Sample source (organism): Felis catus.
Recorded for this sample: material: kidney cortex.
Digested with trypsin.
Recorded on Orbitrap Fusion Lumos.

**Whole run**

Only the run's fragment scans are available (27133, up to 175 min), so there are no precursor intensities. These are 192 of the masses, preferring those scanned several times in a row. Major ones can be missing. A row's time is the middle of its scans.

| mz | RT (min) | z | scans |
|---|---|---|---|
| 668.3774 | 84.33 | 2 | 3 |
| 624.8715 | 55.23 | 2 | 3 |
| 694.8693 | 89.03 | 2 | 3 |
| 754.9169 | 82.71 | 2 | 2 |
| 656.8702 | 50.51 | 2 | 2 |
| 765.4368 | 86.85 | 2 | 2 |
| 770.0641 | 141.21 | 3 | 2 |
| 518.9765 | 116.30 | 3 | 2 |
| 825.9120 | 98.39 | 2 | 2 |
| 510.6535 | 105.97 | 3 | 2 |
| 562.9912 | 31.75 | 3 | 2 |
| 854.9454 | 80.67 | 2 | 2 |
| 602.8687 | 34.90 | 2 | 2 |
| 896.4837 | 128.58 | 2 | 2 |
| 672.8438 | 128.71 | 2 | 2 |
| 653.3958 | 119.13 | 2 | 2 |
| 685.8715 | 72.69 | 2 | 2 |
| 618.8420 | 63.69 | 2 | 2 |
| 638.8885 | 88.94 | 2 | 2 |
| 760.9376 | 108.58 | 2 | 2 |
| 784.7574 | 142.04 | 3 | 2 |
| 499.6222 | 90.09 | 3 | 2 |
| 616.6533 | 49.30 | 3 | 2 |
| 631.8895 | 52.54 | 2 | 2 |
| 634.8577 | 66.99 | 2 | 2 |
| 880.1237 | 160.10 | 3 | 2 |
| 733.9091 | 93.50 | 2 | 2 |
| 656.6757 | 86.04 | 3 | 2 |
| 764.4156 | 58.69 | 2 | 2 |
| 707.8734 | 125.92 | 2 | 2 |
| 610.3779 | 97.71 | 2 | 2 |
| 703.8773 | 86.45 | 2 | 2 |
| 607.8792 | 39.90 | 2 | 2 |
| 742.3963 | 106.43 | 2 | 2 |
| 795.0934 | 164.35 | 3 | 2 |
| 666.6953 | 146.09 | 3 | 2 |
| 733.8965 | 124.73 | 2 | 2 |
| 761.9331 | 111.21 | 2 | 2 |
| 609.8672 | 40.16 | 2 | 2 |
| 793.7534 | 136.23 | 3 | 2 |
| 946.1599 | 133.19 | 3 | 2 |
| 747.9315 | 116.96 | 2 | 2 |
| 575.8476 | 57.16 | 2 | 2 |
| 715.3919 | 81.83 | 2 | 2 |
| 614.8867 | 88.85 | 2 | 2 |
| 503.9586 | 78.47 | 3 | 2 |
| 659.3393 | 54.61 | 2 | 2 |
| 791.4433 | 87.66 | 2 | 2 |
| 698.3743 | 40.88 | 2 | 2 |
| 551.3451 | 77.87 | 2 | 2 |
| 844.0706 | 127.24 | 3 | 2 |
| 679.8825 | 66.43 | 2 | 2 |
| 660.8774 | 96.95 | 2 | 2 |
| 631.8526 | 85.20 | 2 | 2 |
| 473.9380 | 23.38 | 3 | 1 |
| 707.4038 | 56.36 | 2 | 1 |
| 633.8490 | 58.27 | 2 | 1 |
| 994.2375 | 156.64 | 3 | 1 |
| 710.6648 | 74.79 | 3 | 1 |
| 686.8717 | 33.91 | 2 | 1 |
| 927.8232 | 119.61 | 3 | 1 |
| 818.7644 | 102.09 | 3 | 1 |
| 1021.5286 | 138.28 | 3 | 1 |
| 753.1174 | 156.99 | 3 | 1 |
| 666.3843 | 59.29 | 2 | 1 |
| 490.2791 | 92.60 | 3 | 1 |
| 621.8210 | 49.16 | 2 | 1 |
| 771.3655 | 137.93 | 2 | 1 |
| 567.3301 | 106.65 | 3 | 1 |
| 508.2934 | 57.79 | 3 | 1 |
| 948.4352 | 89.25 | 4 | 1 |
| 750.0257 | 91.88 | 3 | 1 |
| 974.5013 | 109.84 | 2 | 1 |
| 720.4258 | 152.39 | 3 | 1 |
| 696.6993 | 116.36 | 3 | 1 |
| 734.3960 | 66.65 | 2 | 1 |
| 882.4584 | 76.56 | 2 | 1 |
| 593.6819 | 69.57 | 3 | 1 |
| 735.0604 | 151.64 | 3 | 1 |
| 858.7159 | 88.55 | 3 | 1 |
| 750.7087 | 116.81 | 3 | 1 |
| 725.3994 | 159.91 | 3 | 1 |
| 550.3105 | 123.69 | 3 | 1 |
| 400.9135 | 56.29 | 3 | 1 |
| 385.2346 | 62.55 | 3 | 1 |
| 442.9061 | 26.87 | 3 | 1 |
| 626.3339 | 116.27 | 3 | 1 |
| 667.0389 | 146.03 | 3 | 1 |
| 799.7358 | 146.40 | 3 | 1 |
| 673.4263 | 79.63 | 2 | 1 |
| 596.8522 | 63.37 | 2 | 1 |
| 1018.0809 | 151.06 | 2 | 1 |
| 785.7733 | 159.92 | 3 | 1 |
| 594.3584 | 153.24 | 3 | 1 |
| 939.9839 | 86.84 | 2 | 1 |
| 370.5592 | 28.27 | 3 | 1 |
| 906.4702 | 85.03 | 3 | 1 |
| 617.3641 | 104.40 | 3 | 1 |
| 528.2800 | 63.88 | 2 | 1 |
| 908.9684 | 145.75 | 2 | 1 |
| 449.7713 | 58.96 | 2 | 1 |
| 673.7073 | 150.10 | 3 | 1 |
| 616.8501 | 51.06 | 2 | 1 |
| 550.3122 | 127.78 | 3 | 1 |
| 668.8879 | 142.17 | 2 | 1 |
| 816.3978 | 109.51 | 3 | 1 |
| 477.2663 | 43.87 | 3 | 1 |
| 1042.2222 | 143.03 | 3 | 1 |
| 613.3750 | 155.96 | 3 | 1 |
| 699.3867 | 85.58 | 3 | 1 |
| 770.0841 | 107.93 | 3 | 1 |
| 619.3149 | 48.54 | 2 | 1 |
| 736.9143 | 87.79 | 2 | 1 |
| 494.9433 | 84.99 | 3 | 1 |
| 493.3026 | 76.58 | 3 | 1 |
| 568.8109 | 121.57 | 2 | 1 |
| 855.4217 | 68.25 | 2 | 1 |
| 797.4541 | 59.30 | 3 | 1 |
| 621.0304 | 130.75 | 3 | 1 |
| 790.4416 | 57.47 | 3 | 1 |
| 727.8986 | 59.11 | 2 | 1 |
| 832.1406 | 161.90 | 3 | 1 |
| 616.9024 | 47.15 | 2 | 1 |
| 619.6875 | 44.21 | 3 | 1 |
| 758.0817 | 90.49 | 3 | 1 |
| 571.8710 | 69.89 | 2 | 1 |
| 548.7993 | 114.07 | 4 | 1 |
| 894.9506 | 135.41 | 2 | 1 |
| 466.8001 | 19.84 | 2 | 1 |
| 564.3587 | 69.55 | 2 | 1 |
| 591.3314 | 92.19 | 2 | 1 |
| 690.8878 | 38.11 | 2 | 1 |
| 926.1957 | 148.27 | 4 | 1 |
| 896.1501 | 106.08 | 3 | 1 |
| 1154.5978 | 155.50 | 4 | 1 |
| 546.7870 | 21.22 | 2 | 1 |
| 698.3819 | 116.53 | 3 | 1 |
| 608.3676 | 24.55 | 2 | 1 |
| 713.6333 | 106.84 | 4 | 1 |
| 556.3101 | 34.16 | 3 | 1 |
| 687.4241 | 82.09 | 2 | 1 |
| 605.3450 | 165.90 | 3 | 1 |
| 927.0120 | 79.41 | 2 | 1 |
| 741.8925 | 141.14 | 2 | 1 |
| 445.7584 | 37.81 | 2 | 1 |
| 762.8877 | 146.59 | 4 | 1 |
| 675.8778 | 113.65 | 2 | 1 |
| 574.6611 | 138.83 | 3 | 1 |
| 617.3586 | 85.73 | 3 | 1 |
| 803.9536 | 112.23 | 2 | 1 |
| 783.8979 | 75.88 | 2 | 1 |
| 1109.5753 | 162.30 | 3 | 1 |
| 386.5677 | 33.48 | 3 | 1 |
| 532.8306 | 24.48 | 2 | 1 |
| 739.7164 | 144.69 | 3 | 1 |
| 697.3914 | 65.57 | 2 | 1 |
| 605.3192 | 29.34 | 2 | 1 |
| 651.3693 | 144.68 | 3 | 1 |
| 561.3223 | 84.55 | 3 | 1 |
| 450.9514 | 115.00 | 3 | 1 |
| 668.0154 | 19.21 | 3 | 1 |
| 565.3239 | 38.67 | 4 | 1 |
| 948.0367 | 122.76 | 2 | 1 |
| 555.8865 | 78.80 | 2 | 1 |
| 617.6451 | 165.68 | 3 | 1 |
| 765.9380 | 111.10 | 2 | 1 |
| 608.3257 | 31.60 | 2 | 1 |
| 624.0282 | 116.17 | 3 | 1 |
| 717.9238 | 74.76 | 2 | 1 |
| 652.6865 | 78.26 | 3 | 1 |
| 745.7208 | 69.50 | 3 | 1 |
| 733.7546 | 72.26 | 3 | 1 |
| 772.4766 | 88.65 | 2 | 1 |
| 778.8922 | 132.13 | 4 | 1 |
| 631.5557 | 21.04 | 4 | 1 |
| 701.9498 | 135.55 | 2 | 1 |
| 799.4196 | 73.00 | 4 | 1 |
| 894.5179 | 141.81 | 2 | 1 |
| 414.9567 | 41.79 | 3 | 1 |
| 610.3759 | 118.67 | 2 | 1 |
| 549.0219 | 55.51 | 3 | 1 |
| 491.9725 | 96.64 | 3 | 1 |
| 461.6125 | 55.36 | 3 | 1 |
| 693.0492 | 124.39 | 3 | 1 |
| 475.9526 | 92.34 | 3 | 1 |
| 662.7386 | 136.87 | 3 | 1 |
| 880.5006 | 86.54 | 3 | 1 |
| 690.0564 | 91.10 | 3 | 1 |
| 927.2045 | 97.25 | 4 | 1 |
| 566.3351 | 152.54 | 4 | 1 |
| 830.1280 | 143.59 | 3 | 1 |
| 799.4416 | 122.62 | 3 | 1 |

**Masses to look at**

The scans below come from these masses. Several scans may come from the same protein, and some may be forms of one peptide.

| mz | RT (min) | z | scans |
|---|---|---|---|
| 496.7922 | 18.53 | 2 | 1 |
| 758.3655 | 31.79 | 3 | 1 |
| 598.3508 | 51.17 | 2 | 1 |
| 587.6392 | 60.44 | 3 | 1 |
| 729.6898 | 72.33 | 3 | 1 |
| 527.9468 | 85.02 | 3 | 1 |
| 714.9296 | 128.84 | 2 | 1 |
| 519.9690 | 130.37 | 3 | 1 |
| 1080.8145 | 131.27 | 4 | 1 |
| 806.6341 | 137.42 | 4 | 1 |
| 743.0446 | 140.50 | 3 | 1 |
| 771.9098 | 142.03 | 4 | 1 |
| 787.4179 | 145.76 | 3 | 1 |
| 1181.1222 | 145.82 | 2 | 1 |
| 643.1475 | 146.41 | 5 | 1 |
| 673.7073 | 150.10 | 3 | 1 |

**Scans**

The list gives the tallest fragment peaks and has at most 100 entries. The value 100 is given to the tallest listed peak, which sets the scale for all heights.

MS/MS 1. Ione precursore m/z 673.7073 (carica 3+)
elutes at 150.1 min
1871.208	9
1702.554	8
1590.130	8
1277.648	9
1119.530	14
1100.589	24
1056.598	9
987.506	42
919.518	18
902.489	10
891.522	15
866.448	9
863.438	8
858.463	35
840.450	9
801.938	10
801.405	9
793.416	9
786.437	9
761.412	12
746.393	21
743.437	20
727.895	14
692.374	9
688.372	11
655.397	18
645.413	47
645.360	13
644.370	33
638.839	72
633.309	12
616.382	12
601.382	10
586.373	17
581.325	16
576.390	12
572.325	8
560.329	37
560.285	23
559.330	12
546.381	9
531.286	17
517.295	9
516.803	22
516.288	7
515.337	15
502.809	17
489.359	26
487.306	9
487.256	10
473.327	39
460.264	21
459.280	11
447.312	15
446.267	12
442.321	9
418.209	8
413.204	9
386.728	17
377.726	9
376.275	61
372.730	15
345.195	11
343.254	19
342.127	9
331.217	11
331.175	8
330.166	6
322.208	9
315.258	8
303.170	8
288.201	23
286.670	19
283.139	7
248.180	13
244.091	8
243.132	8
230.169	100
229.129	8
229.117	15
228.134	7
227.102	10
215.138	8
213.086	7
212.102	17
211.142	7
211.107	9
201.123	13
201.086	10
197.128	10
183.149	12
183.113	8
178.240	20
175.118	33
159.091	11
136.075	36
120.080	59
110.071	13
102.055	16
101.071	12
Fragment annotation: y1 +R = 175.118 | y2 +I = 288.201 | y4 +NE = 531.286 | y5 +L = 644.370 | y6 +V = 743.437 | y7 +D = 858.463 | y8 +E = 987.506 | y9 +L = 1100.589 | b3++ +[TMT6plex]-RGE = 286.670 | b5++ +VT = 386.728 | b6 +F = 919.518 | b6++ = 460.264 | b7++ +L = 516.803 | b8++ +E = 581.325 | b9++ +D = 638.839 | b10++ +V = 688.372 | b12++ +LN = 801.938 | b13++ +E = 866.448 | y7-H2O = 840.450 | b5-H2O++ = 377.726 | b6-NH3 = 902.489 | b12-NH3++ = 793.416 | a6 = 891.522 | internal EVT = 330.166 | immonium E = 102.055 | immonium F = 120.080 | tag ion = 230.169 | b7++ isotope = 517.295
Top hit: [TMT6plex]-RGEVTFLEDVLNEIR
Confidence: 99%

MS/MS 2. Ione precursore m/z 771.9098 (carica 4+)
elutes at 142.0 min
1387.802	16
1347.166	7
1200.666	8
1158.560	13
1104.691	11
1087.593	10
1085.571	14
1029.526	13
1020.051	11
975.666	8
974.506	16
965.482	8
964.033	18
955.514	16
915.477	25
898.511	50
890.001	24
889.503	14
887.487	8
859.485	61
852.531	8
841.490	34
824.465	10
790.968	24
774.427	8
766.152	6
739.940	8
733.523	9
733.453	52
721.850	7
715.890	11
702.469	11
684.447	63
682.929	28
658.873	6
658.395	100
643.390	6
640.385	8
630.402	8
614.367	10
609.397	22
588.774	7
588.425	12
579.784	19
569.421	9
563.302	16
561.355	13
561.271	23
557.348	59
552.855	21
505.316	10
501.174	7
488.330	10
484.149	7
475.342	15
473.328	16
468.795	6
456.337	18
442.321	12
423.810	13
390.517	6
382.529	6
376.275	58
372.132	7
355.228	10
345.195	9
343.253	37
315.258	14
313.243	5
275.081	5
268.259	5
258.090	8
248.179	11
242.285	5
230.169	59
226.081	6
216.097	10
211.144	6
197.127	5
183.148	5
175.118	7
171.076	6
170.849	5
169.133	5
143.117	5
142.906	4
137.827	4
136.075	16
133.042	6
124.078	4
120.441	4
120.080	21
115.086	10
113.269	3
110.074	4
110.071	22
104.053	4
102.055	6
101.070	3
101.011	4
Fragment annotation: y1 +K[TMT6plex] = 376.275 | y2 +K[TMT6plex] = 733.523 | y3++ +I = 423.810 | y4 +E = 975.666 | y4++ = 488.330 | y5 +E = 1104.691 | y5++ = 552.855 | y6++ +L = 609.397 | y7++ +F = 682.929 | y8++ +T = 733.453 | y9++ +D = 790.968 | y10++ +T = 841.490 | y11++ +N = 898.511 | y12++ +M = 964.033 | y14++ +NE = 1085.571 | b1 +[TMT6plex]-I = 343.253 | b2 +V = 442.321 | b3 +D = 557.348 | b4 +T = 658.395 | b6 +PC[Carbamidomethyl] = 915.477 | b7 +N = 1029.526 | b8 +E = 1158.560 | y11-H2O++ = 889.503 | y11-NH3++ = 890.001 | y12-NH3++ = 955.514 | y13-NH3++ = 1020.051 | b4-H2O = 640.385 | a1 = 315.258 | a4 = 630.402 | a6 = 887.487 | internal NT = 216.097 | internal PC[Carbamidomethyl] = 258.090 | internal C[Carbamidomethyl]N = 275.081 | internal PC[Carbamidomethyl]N = 372.132 | internal PC[Carbamidomethyl]NE = 501.174 | immonium E = 102.055 | immonium M = 104.053 | immonium F = 120.080 | immonium C(cam) = 133.042 | tag ion = 230.169
Top hit: [TMT6plex]-IVDTPC[Carbamidomethyl]NEMNTDTFLEEIK[TMT6plex]K[TMT6plex]
Confidence: 99%

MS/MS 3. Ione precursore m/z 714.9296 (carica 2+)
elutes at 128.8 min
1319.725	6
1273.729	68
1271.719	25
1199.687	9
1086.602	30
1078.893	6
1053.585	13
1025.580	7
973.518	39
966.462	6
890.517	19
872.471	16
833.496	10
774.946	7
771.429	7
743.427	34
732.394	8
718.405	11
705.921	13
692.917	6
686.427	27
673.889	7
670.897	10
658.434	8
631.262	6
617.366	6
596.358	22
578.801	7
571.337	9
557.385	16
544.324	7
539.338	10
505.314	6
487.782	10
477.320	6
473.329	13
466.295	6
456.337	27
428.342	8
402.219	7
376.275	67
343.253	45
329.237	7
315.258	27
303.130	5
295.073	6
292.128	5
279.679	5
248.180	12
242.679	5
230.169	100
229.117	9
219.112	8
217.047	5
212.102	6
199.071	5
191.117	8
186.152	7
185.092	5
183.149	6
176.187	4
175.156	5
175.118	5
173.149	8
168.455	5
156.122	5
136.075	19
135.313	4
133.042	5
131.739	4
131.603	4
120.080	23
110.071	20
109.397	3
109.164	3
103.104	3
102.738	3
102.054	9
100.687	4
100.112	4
Fragment annotation: y1 +K[TMT6plex] = 376.275 | y2 +Y = 539.338 | y3 +G = 596.358 | y4 +F = 743.427 | y5 +E = 872.471 | y6 +T = 973.518 | y7 +L = 1086.602 | b1 +[TMT6plex]-L = 343.253 | b2 +L = 456.337 | b3 +T = 557.385 | b4 +E = 686.427 | b5 +F = 833.496 | b6 +G = 890.517 | b7 +Y = 1053.585 | a1 = 315.258 | a2 = 428.342 | a4 = 658.434 | a7 = 1025.580 | precursor-H2O++ = 705.921 | immonium E = 102.054 | immonium F = 120.080 | immonium Y = 136.075 | tag ion = 230.169
Top hit: [TMT6plex]-LLTEFGYK[TMT6plex]
Confidence: 99%

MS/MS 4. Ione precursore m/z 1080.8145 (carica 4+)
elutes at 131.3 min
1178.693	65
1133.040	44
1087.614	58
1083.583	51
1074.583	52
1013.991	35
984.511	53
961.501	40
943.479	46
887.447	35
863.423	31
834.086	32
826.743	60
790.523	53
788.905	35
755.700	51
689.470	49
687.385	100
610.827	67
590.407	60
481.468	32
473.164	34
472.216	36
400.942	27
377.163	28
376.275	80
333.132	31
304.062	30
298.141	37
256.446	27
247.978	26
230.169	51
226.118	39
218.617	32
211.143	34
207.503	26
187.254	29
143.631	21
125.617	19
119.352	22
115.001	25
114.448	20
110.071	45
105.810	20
Fragment annotation: y1 +K[TMT6plex] = 376.275 | y3 +TI = 590.407 | y4 +V = 689.470 | y5 +T = 790.523 | y9 = 1178.693 | b5 = 687.385 | b8 +PAE = 984.511 | b9 +V = 1083.583 | b10++ +H = 610.827 | b13++ +IQD = 788.905 | b18-NH3++ = 1013.991 | b20-NH3++ = 1133.040 | internal LP = 211.143 | internal PGA = 226.118 | internal PAE = 298.141 | immonium H = 110.071 | tag ion = 230.169
Top hit: [TMT6plex]-SEAGLPAEVHIQDHGDGTHTITYIPLC[Carbamidomethyl]PGAYTVTIK[TMT6plex]
Confidence: 90%

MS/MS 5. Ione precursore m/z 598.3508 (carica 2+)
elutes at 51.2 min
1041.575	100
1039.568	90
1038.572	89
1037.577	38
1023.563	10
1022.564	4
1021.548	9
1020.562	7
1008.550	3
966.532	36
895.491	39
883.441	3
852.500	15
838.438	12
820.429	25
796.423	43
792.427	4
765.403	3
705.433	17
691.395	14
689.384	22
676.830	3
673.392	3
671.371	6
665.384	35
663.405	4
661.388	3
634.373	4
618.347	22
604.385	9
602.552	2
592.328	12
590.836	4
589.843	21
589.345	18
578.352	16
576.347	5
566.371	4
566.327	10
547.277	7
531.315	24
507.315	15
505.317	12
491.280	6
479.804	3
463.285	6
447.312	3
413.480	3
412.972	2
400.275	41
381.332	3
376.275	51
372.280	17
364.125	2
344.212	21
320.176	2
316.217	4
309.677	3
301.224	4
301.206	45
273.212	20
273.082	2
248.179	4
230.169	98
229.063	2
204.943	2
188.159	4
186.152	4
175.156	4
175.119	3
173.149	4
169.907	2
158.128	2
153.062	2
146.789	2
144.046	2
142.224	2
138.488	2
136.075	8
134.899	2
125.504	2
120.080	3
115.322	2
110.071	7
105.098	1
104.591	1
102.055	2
Fragment annotation: y1 +K[TMT6plex] = 376.275 | y2 +M = 507.315 | y3 +A = 578.352 | y4 +S = 665.384 | y5 +M = 796.423 | y6 +V = 895.491 | b1 +[TMT6plex]-A = 301.206 | b2 +V = 400.275 | b3 +M = 531.315 | b4 +S = 618.347 | b5 +A = 689.384 | b6 +M = 820.429 | b5-H2O = 671.371 | a1 = 273.212 | a2 = 372.280 | a5 = 661.388 | a6 = 792.427 | precursor-H2O++ = 589.345 | tag ion = 230.169 | precursor-H2O++ isotope = 589.843
Top hit: [TMT6plex]-AVMSAMK[TMT6plex]
Confidence: 99%

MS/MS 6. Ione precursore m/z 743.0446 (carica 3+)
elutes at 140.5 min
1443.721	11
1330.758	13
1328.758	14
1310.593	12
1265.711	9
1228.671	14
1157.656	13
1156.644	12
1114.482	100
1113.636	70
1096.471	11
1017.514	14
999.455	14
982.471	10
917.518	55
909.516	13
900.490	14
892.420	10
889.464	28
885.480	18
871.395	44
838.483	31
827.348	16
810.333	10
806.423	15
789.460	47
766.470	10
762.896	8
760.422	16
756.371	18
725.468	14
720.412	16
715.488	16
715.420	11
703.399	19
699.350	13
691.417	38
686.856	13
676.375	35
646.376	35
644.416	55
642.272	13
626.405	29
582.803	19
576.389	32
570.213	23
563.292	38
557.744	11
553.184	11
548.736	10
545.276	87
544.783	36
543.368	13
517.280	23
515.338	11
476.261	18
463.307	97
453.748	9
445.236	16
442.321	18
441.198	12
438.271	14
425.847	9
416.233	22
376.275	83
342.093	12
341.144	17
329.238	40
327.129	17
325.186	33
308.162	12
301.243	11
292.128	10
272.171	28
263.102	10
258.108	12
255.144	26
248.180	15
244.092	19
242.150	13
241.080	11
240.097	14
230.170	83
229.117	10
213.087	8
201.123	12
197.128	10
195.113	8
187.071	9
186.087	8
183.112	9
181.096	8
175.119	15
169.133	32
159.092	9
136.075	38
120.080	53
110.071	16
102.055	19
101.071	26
Fragment annotation: y1 +R = 175.119 | y2 +P = 272.171 | y4 +GF = 476.261 | y5 +S = 563.292 | y6 +L = 676.375 | y7 +L = 789.460 | y8 +Q = 917.518 | y10 +PV = 1113.636 | y11 +D = 1228.671 | b2 +[TMT6plex]-GE = 416.233 | b3 +E = 545.276 | b5 +PG = 699.350 | b6 +G = 756.371 | b7 +D = 871.395 | b8 +Q = 999.455 | b9 +D = 1114.482 | b11 +PV = 1310.593 | y2-NH3 = 255.144 | y8-NH3 = 900.490 | b9-H2O = 1096.471 | a3 = 517.280 | internal SGF = 292.128 | internal PVQ = 325.186 | internal PGGD = 327.129 | internal QDP = 341.144 | internal PVQL = 438.271 | internal PGGDQD = 570.213 | immonium Q = 101.071 | immonium E = 102.055 | immonium F = 120.080 | tag ion = 230.170
Top hit: [TMT6plex]-GEEPGGDQDPVQLLSGFPR
Confidence: 99%

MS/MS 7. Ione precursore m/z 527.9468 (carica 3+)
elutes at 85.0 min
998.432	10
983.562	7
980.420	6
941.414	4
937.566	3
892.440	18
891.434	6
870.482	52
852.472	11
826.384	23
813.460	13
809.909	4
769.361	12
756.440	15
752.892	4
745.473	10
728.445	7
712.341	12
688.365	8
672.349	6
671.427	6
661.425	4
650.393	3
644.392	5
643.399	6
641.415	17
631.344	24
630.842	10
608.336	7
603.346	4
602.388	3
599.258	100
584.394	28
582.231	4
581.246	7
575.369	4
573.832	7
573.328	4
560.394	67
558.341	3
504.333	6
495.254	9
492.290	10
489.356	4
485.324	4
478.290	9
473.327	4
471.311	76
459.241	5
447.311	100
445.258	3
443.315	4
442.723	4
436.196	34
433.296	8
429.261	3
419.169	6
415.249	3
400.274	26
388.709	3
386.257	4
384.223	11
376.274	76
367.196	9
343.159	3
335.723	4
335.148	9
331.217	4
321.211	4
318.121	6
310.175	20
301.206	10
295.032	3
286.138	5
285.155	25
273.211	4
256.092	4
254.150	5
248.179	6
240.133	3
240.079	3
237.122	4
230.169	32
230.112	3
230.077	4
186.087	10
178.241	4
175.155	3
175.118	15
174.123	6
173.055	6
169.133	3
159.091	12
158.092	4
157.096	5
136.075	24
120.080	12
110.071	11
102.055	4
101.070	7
Fragment annotation: y1 +R = 175.118 | y2 +C[Carbamidomethyl] = 335.148 | y3 +T = 436.196 | y4 +Y = 599.258 | y5 +L = 712.341 | y6 +G = 769.361 | y7 +G = 826.384 | y8 +D = 941.414 | y9 +G = 998.432 | b1 +[TMT6plex]-A = 301.206 | b2 +V = 400.274 | b3 +A = 471.311 | b4 +L = 584.394 | b5 +G = 641.415 | b6 +D = 756.440 | b7 +G = 813.460 | b8 +G = 870.482 | b9 +L = 983.562 | y1-NH3 = 158.092 | y2-NH3 = 318.121 | y3-NH3 = 419.169 | y4-H2O = 581.246 | y4-NH3 = 582.231 | y9-H2O = 980.420 | b8-H2O = 852.472 | a1 = 273.211 | a3 = 443.315 | a6 = 728.445 | internal GD = 173.055 | internal GDG = 230.077 | internal LGD = 286.138 | internal LGDG = 343.159 | immonium Y = 136.075 | tag ion = 230.169
Top hit: [TMT6plex]-AVALGDGGLYTC[Carbamidomethyl]R
Confidence: 99%

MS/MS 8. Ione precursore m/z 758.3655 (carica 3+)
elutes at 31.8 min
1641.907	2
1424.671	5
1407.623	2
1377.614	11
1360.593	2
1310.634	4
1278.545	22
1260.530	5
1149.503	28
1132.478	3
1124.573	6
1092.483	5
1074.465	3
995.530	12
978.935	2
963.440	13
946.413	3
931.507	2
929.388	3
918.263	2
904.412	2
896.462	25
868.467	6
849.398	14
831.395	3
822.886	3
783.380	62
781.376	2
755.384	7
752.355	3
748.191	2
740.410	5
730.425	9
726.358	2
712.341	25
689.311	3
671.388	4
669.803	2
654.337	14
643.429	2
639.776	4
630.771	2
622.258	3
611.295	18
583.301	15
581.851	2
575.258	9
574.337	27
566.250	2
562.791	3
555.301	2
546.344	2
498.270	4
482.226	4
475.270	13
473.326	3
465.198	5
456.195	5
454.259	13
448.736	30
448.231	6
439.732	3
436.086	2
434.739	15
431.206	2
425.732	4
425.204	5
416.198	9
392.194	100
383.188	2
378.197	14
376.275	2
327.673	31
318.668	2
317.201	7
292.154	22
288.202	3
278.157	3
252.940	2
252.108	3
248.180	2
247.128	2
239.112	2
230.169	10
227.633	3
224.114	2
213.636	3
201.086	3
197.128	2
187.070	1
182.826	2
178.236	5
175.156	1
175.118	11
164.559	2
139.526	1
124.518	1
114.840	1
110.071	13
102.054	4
Fragment annotation: y1 +R = 175.118 | y2 +I = 288.202 | y3 +C[Carbamidomethyl] = 448.231 | y4 +Y = 611.295 | y5 +T = 712.341 | y6 +H = 849.398 | y6++ = 425.204 | y7 +N = 963.440 | y7++ = 482.226 | y8 +E = 1092.483 | y9 +G = 1149.503 | y9++ = 575.258 | y10 +E = 1278.545 | y10++ = 639.776 | y11 +V = 1377.614 | y11++ = 689.311 | y16++ = 978.935 | b1 +[TMT6plex]-S = 317.201 | b2 +H = 454.259 | b2++ = 227.633 | b3 +E = 583.301 | b3++ = 292.154 | b4 +A = 654.337 | b4++ = 327.673 | b5 +E = 783.380 | b5++ = 392.194 | b6 +I = 896.462 | b6++ = 448.736 | b7 +V = 995.530 | b7++ = 498.270 | b8 +E = 1124.573 | b8++ = 562.791 | b10 +GE = 1310.634 | b11 +N = 1424.671 | b12++ +H = 781.376 | y3-NH3 = 431.206 | y6-H2O = 831.395 | y6-H2O++ = 416.198 | y7-NH3 = 946.413 | y8-H2O = 1074.465 | y9-NH3 = 1132.478 | y9-H2O++ = 566.250 | y10-H2O = 1260.530 | y10-H2O++ = 630.771 | y11-NH3 = 1360.593 | b4-H2O++ = 318.668 | b5-H2O++ = 383.188 | b6-H2O++ = 439.732 | b13-H2O++ = 822.886 | a3 = 555.301 | a5 = 755.384 | a6 = 868.467 | precursor-H2O+++ = 752.355 | internal EG = 187.070 | internal EA = 201.086 | internal NH-CO = 224.114 | internal HT = 239.112 | internal NH = 252.108 | immonium E = 102.054 | immonium H = 110.071 | tag ion = 230.169
Top hit: [TMT6plex]-SHEAEIVEGENHTYC[Carbamidomethyl]IR
Confidence: 99%

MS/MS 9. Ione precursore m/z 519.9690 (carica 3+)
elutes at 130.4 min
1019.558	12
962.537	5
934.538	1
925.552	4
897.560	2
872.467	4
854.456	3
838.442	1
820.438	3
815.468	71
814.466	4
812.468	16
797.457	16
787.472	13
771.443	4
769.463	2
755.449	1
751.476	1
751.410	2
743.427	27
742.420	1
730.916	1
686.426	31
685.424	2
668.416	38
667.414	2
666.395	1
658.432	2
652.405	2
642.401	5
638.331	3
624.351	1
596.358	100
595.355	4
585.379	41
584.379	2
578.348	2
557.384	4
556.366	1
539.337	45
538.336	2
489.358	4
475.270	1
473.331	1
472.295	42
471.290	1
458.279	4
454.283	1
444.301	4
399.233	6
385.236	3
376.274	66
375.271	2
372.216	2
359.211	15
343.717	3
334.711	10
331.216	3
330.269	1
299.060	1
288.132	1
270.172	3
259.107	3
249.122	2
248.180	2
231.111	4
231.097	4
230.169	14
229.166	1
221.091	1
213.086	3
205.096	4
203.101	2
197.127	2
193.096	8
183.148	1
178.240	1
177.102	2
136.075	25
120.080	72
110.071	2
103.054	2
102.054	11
Compared with scan 3, the neutral mass is about 129.04 Da heavier. The peaks in common include that scan's y1, y2, y3, y4 and y5. Moved by the same mass: scan 3's b1 to 472.295 (b2 here), b2 to 585.379 (b3 here), b3 to 686.426 (b4 here), b4 to 815.468 (b5 here), b5 to 962.537 (b6 here).
Fragment annotation: y1 +K[TMT6plex] = 376.274 | y2 +Y = 539.337 | y2++ = 270.172 | y3 +G = 596.358 | y4 +F = 743.427 | y4++ = 372.216 | y5 +E = 872.467 | b1 +[TMT6plex]-E = 359.211 | b2 +L = 472.295 | b3 +L = 585.379 | b4 +T = 686.426 | b5 +E = 815.468 | b6 +F = 962.537 | b7 +G = 1019.558 | y3-H2O = 578.348 | y5-H2O = 854.456 | b2-H2O = 454.283 | b4-H2O = 668.416 | b5-H2O = 797.457 | a1 = 331.216 | a2 = 444.301 | a3 = 557.384 | a4 = 658.432 | a5 = 787.472 | a6 = 934.538 | internal FG-CO = 177.102 | internal GY-CO = 193.096 | internal TE-CO = 203.101 | internal FG = 205.096 | internal TE-H2O = 213.086 | internal GY = 221.091 | internal TE = 231.097 | immonium E = 102.054 | immonium F = 120.080 | immonium Y = 136.075 | tag ion = 230.169
Top hit: [TMT6plex]-ELLTEFGYK[TMT6plex]
Confidence: 99%

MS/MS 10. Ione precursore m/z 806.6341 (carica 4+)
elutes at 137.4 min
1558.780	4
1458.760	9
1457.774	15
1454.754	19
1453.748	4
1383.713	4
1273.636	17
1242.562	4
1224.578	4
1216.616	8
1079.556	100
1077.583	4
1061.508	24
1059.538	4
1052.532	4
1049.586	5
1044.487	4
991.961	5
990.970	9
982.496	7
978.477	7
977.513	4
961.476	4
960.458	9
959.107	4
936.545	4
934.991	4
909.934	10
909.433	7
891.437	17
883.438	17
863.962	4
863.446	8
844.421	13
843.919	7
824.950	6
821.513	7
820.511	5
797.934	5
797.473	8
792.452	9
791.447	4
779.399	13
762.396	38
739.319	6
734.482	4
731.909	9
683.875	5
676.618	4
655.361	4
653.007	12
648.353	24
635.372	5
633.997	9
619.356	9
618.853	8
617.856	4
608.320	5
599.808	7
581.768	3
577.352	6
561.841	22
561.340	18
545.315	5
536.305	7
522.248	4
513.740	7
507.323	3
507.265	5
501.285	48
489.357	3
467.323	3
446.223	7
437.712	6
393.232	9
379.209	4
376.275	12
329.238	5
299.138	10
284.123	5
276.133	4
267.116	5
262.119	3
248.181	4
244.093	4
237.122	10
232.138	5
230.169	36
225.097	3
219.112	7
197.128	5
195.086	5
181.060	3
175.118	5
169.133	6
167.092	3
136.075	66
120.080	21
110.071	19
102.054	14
Fragment annotation: y1 +R = 175.118 | y2 +G = 232.138 | y3 +F = 379.209 | y4 +Q = 507.265 | y5 +T = 608.320 | y7 +FQ = 883.438 | y8 +V = 982.496 | y10 +HP = 1216.616 | y11 +G = 1273.636 | y14++ +GNL = 779.399 | y15++ +E = 843.919 | y16++ +M = 909.433 | y17++ +Y = 990.970 | b1 +[TMT6plex]-V = 329.238 | b3 +GD = 501.285 | b4 +F = 648.353 | b5 +N = 762.396 | b6 +E = 891.437 | b7 +S = 978.477 | y10-H2O++ = 599.808 | b7-H2O = 960.458 | b8-H2O = 1061.508 | b9-H2O = 1224.578 | a6 = 863.446 | internal GH-CO = 167.092 | internal PV-CO = 169.133 | internal GH = 195.086 | internal PV = 197.128 | internal NE = 244.093 | internal FN = 262.119 | internal FQ = 276.133 | immonium E = 102.054 | immonium H = 110.071 | immonium F = 120.080 | immonium Y = 136.075 | tag ion = 230.169 | y15++ isotope = 844.421 | y16++ isotope = 909.934 | b7-H2O isotope = 961.476
Top hit: [TMT6plex]-VGDFNESTYYMEGNLGHPVFQTQFGR selected as M+1
Confidence: 99%

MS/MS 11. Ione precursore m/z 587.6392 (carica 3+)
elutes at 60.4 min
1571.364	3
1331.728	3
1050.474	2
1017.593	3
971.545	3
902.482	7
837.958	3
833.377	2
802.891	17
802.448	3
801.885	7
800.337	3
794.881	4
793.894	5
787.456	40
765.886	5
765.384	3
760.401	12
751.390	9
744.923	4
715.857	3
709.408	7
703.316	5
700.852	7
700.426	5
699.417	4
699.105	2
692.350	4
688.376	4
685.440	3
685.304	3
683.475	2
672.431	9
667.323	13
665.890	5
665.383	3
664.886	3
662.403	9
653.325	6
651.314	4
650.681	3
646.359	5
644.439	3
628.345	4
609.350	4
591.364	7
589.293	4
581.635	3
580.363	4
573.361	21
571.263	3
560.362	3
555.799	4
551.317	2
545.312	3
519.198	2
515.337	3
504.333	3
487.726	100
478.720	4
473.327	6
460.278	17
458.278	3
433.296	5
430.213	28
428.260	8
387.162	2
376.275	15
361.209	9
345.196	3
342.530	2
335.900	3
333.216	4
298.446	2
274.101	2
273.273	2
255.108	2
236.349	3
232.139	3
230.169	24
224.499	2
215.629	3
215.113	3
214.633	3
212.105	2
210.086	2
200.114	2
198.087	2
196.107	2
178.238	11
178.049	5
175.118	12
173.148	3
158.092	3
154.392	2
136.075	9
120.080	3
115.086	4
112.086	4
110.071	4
Fragment annotation: y1 +R = 175.118 | y2 +G = 232.139 | y4 +PV = 428.260 | y4++ = 214.633 | y6 +DC[Carbamidomethyl] = 703.316 | y7++ +R = 430.213 | y8++ +D = 487.726 | y11++ +LVD = 651.314 | y12++ +V = 700.852 | b1 +[TMT6plex]-M = 361.209 | b2 +V = 460.278 | b3 +L = 573.361 | b4 +V = 672.431 | b5 +D = 787.456 | b6 +D = 902.482 | b9++ +RDC[Carbamidomethyl] = 667.323 | b10++ +P = 715.857 | b11++ +V = 765.384 | b12++ +G = 793.894 | y1-NH3 = 158.092 | y2-NH3 = 215.113 | y5-NH3 = 571.263 | y6-H2O = 685.304 | y8-H2O++ = 478.720 | a1 = 333.216 | a4 = 644.439 | precursor-H2O+++ = 581.635 | internal DDR = 387.162 | immonium R-NH3 = 112.086 | tag ion = 230.169 | b11++ isotope = 765.886
Top hit: [TMT6plex]-MVLVDDRDC[Carbamidomethyl]PVGR
Confidence: 99%

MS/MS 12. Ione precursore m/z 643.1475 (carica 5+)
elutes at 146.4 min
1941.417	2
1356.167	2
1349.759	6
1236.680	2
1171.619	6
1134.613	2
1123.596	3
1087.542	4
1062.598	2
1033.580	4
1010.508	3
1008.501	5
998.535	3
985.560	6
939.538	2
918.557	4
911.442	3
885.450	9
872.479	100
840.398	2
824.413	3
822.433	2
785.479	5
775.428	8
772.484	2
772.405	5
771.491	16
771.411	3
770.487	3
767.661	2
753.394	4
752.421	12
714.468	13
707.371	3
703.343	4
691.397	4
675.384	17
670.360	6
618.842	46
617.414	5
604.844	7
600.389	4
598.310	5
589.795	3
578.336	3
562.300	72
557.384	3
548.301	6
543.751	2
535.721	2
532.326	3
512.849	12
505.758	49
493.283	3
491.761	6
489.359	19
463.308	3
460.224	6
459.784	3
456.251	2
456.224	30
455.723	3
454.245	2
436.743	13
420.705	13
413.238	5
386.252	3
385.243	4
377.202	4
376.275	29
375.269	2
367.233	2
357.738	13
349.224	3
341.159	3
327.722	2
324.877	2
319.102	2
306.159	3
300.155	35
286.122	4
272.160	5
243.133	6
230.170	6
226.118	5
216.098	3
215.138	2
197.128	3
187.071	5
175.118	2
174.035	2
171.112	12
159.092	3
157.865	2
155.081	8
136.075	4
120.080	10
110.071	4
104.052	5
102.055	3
Fragment annotation: y1 +K[TMT6plex] = 376.275 | y2 +I = 489.359 | y3 +Q = 617.414 | y4 +P = 714.468 | y4++ = 357.738 | y5 +G = 771.491 | y5++ = 386.252 | y6 +F = 918.557 | y6++ = 459.784 | y7 +D = 1033.580 | b5 = 703.343 | b6 +H = 840.398 | b6++ = 420.705 | b7 +A = 911.442 | b7++ = 456.224 | b8 +V = 1010.508 | b8++ = 505.758 | b9 +L = 1123.596 | b9++ = 562.300 | b10 +L = 1236.680 | b10++ = 618.842 | b11 +L = 1349.759 | b11++ = 675.384 | b13++ +PG = 752.421 | y3-NH3 = 600.389 | y4-NH3++ = 349.224 | internal PG = 155.081 | internal AV = 171.112 | internal GE = 187.071 | internal PQ = 226.118 | internal PGM = 286.122 | immonium E = 102.055 | immonium M = 104.052 | immonium H = 110.071 | immonium F = 120.080 | tag ion = 230.170 | y5 isotope = 772.484
Top hit: [TMT6plex]-TGEGEHAVLLLPGMLGSGETDFGPQIK[TMT6plex]
Confidence: 99%

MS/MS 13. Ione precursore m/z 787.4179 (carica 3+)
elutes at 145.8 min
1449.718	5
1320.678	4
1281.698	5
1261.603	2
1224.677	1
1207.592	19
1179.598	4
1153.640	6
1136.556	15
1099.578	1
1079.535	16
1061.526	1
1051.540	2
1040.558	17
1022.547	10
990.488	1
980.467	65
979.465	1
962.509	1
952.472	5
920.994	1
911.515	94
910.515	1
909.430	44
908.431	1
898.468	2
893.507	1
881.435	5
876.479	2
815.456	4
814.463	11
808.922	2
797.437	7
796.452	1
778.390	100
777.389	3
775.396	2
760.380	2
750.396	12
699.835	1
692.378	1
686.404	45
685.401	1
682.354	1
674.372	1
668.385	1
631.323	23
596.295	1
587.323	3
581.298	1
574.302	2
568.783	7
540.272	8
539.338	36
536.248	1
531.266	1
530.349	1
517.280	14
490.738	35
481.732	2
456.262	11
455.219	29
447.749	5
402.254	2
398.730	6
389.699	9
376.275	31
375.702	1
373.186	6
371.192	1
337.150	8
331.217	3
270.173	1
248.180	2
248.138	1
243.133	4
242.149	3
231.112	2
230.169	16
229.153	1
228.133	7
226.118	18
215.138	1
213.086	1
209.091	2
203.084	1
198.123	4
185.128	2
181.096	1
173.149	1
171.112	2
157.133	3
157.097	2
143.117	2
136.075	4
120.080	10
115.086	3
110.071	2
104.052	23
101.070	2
Fragment annotation: y1 +K[TMT6plex] = 376.275 | y2 +Y = 539.338 | y2++ = 270.173 | y3 +F = 686.404 | y4 +Q = 814.463 | y5 +P = 911.515 | y5++ = 456.262 | y6 +E = 1040.558 | y7 +I = 1153.640 | y8 +A = 1224.677 | y9 +G = 1281.698 | b1 +[TMT6plex]-T = 331.217 | b2 +A = 402.254 | b3 +D = 517.280 | b4 +G = 574.302 | b5 +G = 631.323 | b6 +F = 778.390 | b7 +M = 909.430 | b8 +A = 980.467 | b9 +V = 1079.535 | b10 +G = 1136.556 | b11 +A = 1207.592 | b12 +I = 1320.678 | b13 +E = 1449.718 | y3-H2O = 668.385 | y4-H2O = 796.452 | y4-NH3 = 797.437 | y5-NH3++ = 447.749 | y6-H2O = 1022.547 | b6-H2O = 760.380 | b9-H2O = 1061.526 | a6 = 750.396 | a7 = 881.435 | a8 = 952.472 | a9 = 1051.540 | a11 = 1179.598 | internal AV-CO = 143.117 | internal VG = 157.097 | internal AI-CO = 157.133 | internal AV = 171.112 | internal AI = 185.128 | internal PQ-CO = 198.123 | internal MA = 203.084 | internal IE-CO = 215.138 | internal PQ = 226.118 | internal AVG = 228.133 | internal GAI = 242.149 | internal IE = 243.133 | internal GAIE = 371.192 | internal PQF = 373.186 | internal PQFY = 536.248 | immonium Q = 101.070 | immonium M = 104.052 | immonium F = 120.080 | immonium Y = 136.075 | tag ion = 230.169 | y4 isotope = 815.456
Top hit: [TMT6plex]-TADGGFMAVGAIEPQFYK[TMT6plex]
Confidence: 99%

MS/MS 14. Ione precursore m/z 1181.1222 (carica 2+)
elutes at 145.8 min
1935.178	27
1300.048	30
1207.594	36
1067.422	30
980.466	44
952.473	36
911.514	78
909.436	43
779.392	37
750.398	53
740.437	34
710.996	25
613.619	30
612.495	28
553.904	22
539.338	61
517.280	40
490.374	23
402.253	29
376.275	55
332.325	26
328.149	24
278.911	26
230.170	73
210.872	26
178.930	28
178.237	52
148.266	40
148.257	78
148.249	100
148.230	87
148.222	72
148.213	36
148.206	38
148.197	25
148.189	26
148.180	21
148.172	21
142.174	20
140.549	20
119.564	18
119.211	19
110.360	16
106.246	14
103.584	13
Fragment annotation: y1 +K[TMT6plex] = 376.275 | y2 +Y = 539.338 | y5 +PQF = 911.514 | b2 +[TMT6plex]-TA = 402.253 | b3 +D = 517.280 | b7 = 909.436 | b8 +A = 980.466 | b11 +VGA = 1207.594 | a8 = 952.473 | tag ion = 230.170
Top hit: [TMT6plex]-TADGGFMAVGAIEPQFYK[TMT6plex] selected as M+1
Confidence: 90%

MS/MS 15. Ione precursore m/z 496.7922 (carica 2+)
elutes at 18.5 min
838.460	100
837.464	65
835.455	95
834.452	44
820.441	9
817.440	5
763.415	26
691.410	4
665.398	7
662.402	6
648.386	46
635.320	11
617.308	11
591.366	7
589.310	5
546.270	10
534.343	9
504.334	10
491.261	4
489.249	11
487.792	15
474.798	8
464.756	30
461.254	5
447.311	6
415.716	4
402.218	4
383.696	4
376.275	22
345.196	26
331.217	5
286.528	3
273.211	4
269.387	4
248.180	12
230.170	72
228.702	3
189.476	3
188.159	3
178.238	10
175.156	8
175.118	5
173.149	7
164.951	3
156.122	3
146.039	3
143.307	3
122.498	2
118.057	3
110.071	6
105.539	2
Fragment annotation: -
Top hit: unassigned

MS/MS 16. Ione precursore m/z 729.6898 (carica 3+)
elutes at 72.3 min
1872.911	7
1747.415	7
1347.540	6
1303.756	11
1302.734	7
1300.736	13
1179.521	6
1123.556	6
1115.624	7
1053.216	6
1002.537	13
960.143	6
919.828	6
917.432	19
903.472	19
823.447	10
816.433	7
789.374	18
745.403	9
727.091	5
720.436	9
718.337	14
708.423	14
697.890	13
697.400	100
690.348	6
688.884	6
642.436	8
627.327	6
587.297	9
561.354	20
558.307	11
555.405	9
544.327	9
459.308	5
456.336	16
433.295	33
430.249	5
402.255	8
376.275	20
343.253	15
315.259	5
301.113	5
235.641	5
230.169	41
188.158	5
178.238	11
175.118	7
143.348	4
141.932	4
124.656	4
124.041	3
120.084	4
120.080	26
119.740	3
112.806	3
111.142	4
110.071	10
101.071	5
Fragment annotation: y1 +K[TMT6plex] = 376.275 | y2 +G = 433.295 | y3 +Q = 561.354 | y4 +F = 708.423 | y5 +D = 823.447 | y8 +DGQ = 1123.556 | b2 +[TMT6plex]-AE = 430.249 | b3 +Q = 558.307 | b4 +C[Carbamidomethyl] = 718.337 | b5 +A = 789.374 | b6 +Q = 917.432 | b8 +FD = 1179.521 | y3-NH3 = 544.327 | a2 = 402.255 | a4 = 690.348 | internal DGQ = 301.113 | immonium Q = 101.071 | immonium F = 120.080 | tag ion = 230.169
Top hit: [TMT6plex]-AEQC[Carbamidomethyl]AQFDGQDFQGK[TMT6plex]
Confidence: 99%

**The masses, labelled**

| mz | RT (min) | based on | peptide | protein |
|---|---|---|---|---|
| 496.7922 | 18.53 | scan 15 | no label | - |
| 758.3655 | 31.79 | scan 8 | [TMT6plex]-SHEAEIVEGENHTYC[Carbamidomethyl]IR | FLNA |
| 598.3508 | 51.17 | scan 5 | [TMT6plex]-AVMSAMK[TMT6plex] | PEPD |
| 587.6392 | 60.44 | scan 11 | [TMT6plex]-MVLVDDRDC[Carbamidomethyl]PVGR | PFAS |
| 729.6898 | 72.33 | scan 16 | [TMT6plex]-AEQC[Carbamidomethyl]AQFDGQDFQGK[TMT6plex] | PAPLN |
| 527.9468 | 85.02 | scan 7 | [TMT6plex]-AVALGDGGLYTC[Carbamidomethyl]R | A1BG |
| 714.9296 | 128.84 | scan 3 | [TMT6plex]-LLTEFGYK[TMT6plex] | TUFM |
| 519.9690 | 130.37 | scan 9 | [TMT6plex]-ELLTEFGYK[TMT6plex] | TUFM |
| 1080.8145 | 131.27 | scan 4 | [TMT6plex]-SEAGLPAEVHIQDHGDGTHTITYIPLC[Carbamidomethyl]PGAYTVTIK[TMT6plex] | FLNA |
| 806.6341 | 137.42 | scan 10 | [TMT6plex]-VGDFNESTYYMEGNLGHPVFQTQFGR selected as M+1 | UPB1 |
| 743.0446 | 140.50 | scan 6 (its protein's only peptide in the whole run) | [TMT6plex]-GEEPGGDQDPVQLLSGFPR | UBXN1 (rests on one peptide) |
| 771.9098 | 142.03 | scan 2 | [TMT6plex]-IVDTPC[Carbamidomethyl]NEMNTDTFLEEIK[TMT6plex]K[TMT6plex] | t-SNARE coiled-coil homology domain-containing protein (A0ABI7WK06) |
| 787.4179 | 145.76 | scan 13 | [TMT6plex]-TADGGFMAVGAIEPQFYK[TMT6plex] | SLC45A2 |
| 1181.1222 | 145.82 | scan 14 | [TMT6plex]-TADGGFMAVGAIEPQFYK[TMT6plex] selected as M+1 | SLC45A2 |
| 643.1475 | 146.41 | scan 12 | [TMT6plex]-TGEGEHAVLLLPGMLGSGETDFGPQIK[TMT6plex] | BPHL |
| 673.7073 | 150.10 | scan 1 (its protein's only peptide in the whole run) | [TMT6plex]-RGEVTFLEDVLNEIR | RARS2 (rests on one peptide) |

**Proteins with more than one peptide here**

- Scans 3 and 9: 2 peptides of Elongation factor Tu (TUFM, A0ABI7Z494). These scans cover residues 472-480 of its 723 residues.
- Scans 4 and 8: 2 peptides of Calponin-homology (CH) domain-containing protein (FLNA, A0ABI7VSR4). These scans cover residues 1199-1234 and 2185-2201 of its 2647 residues.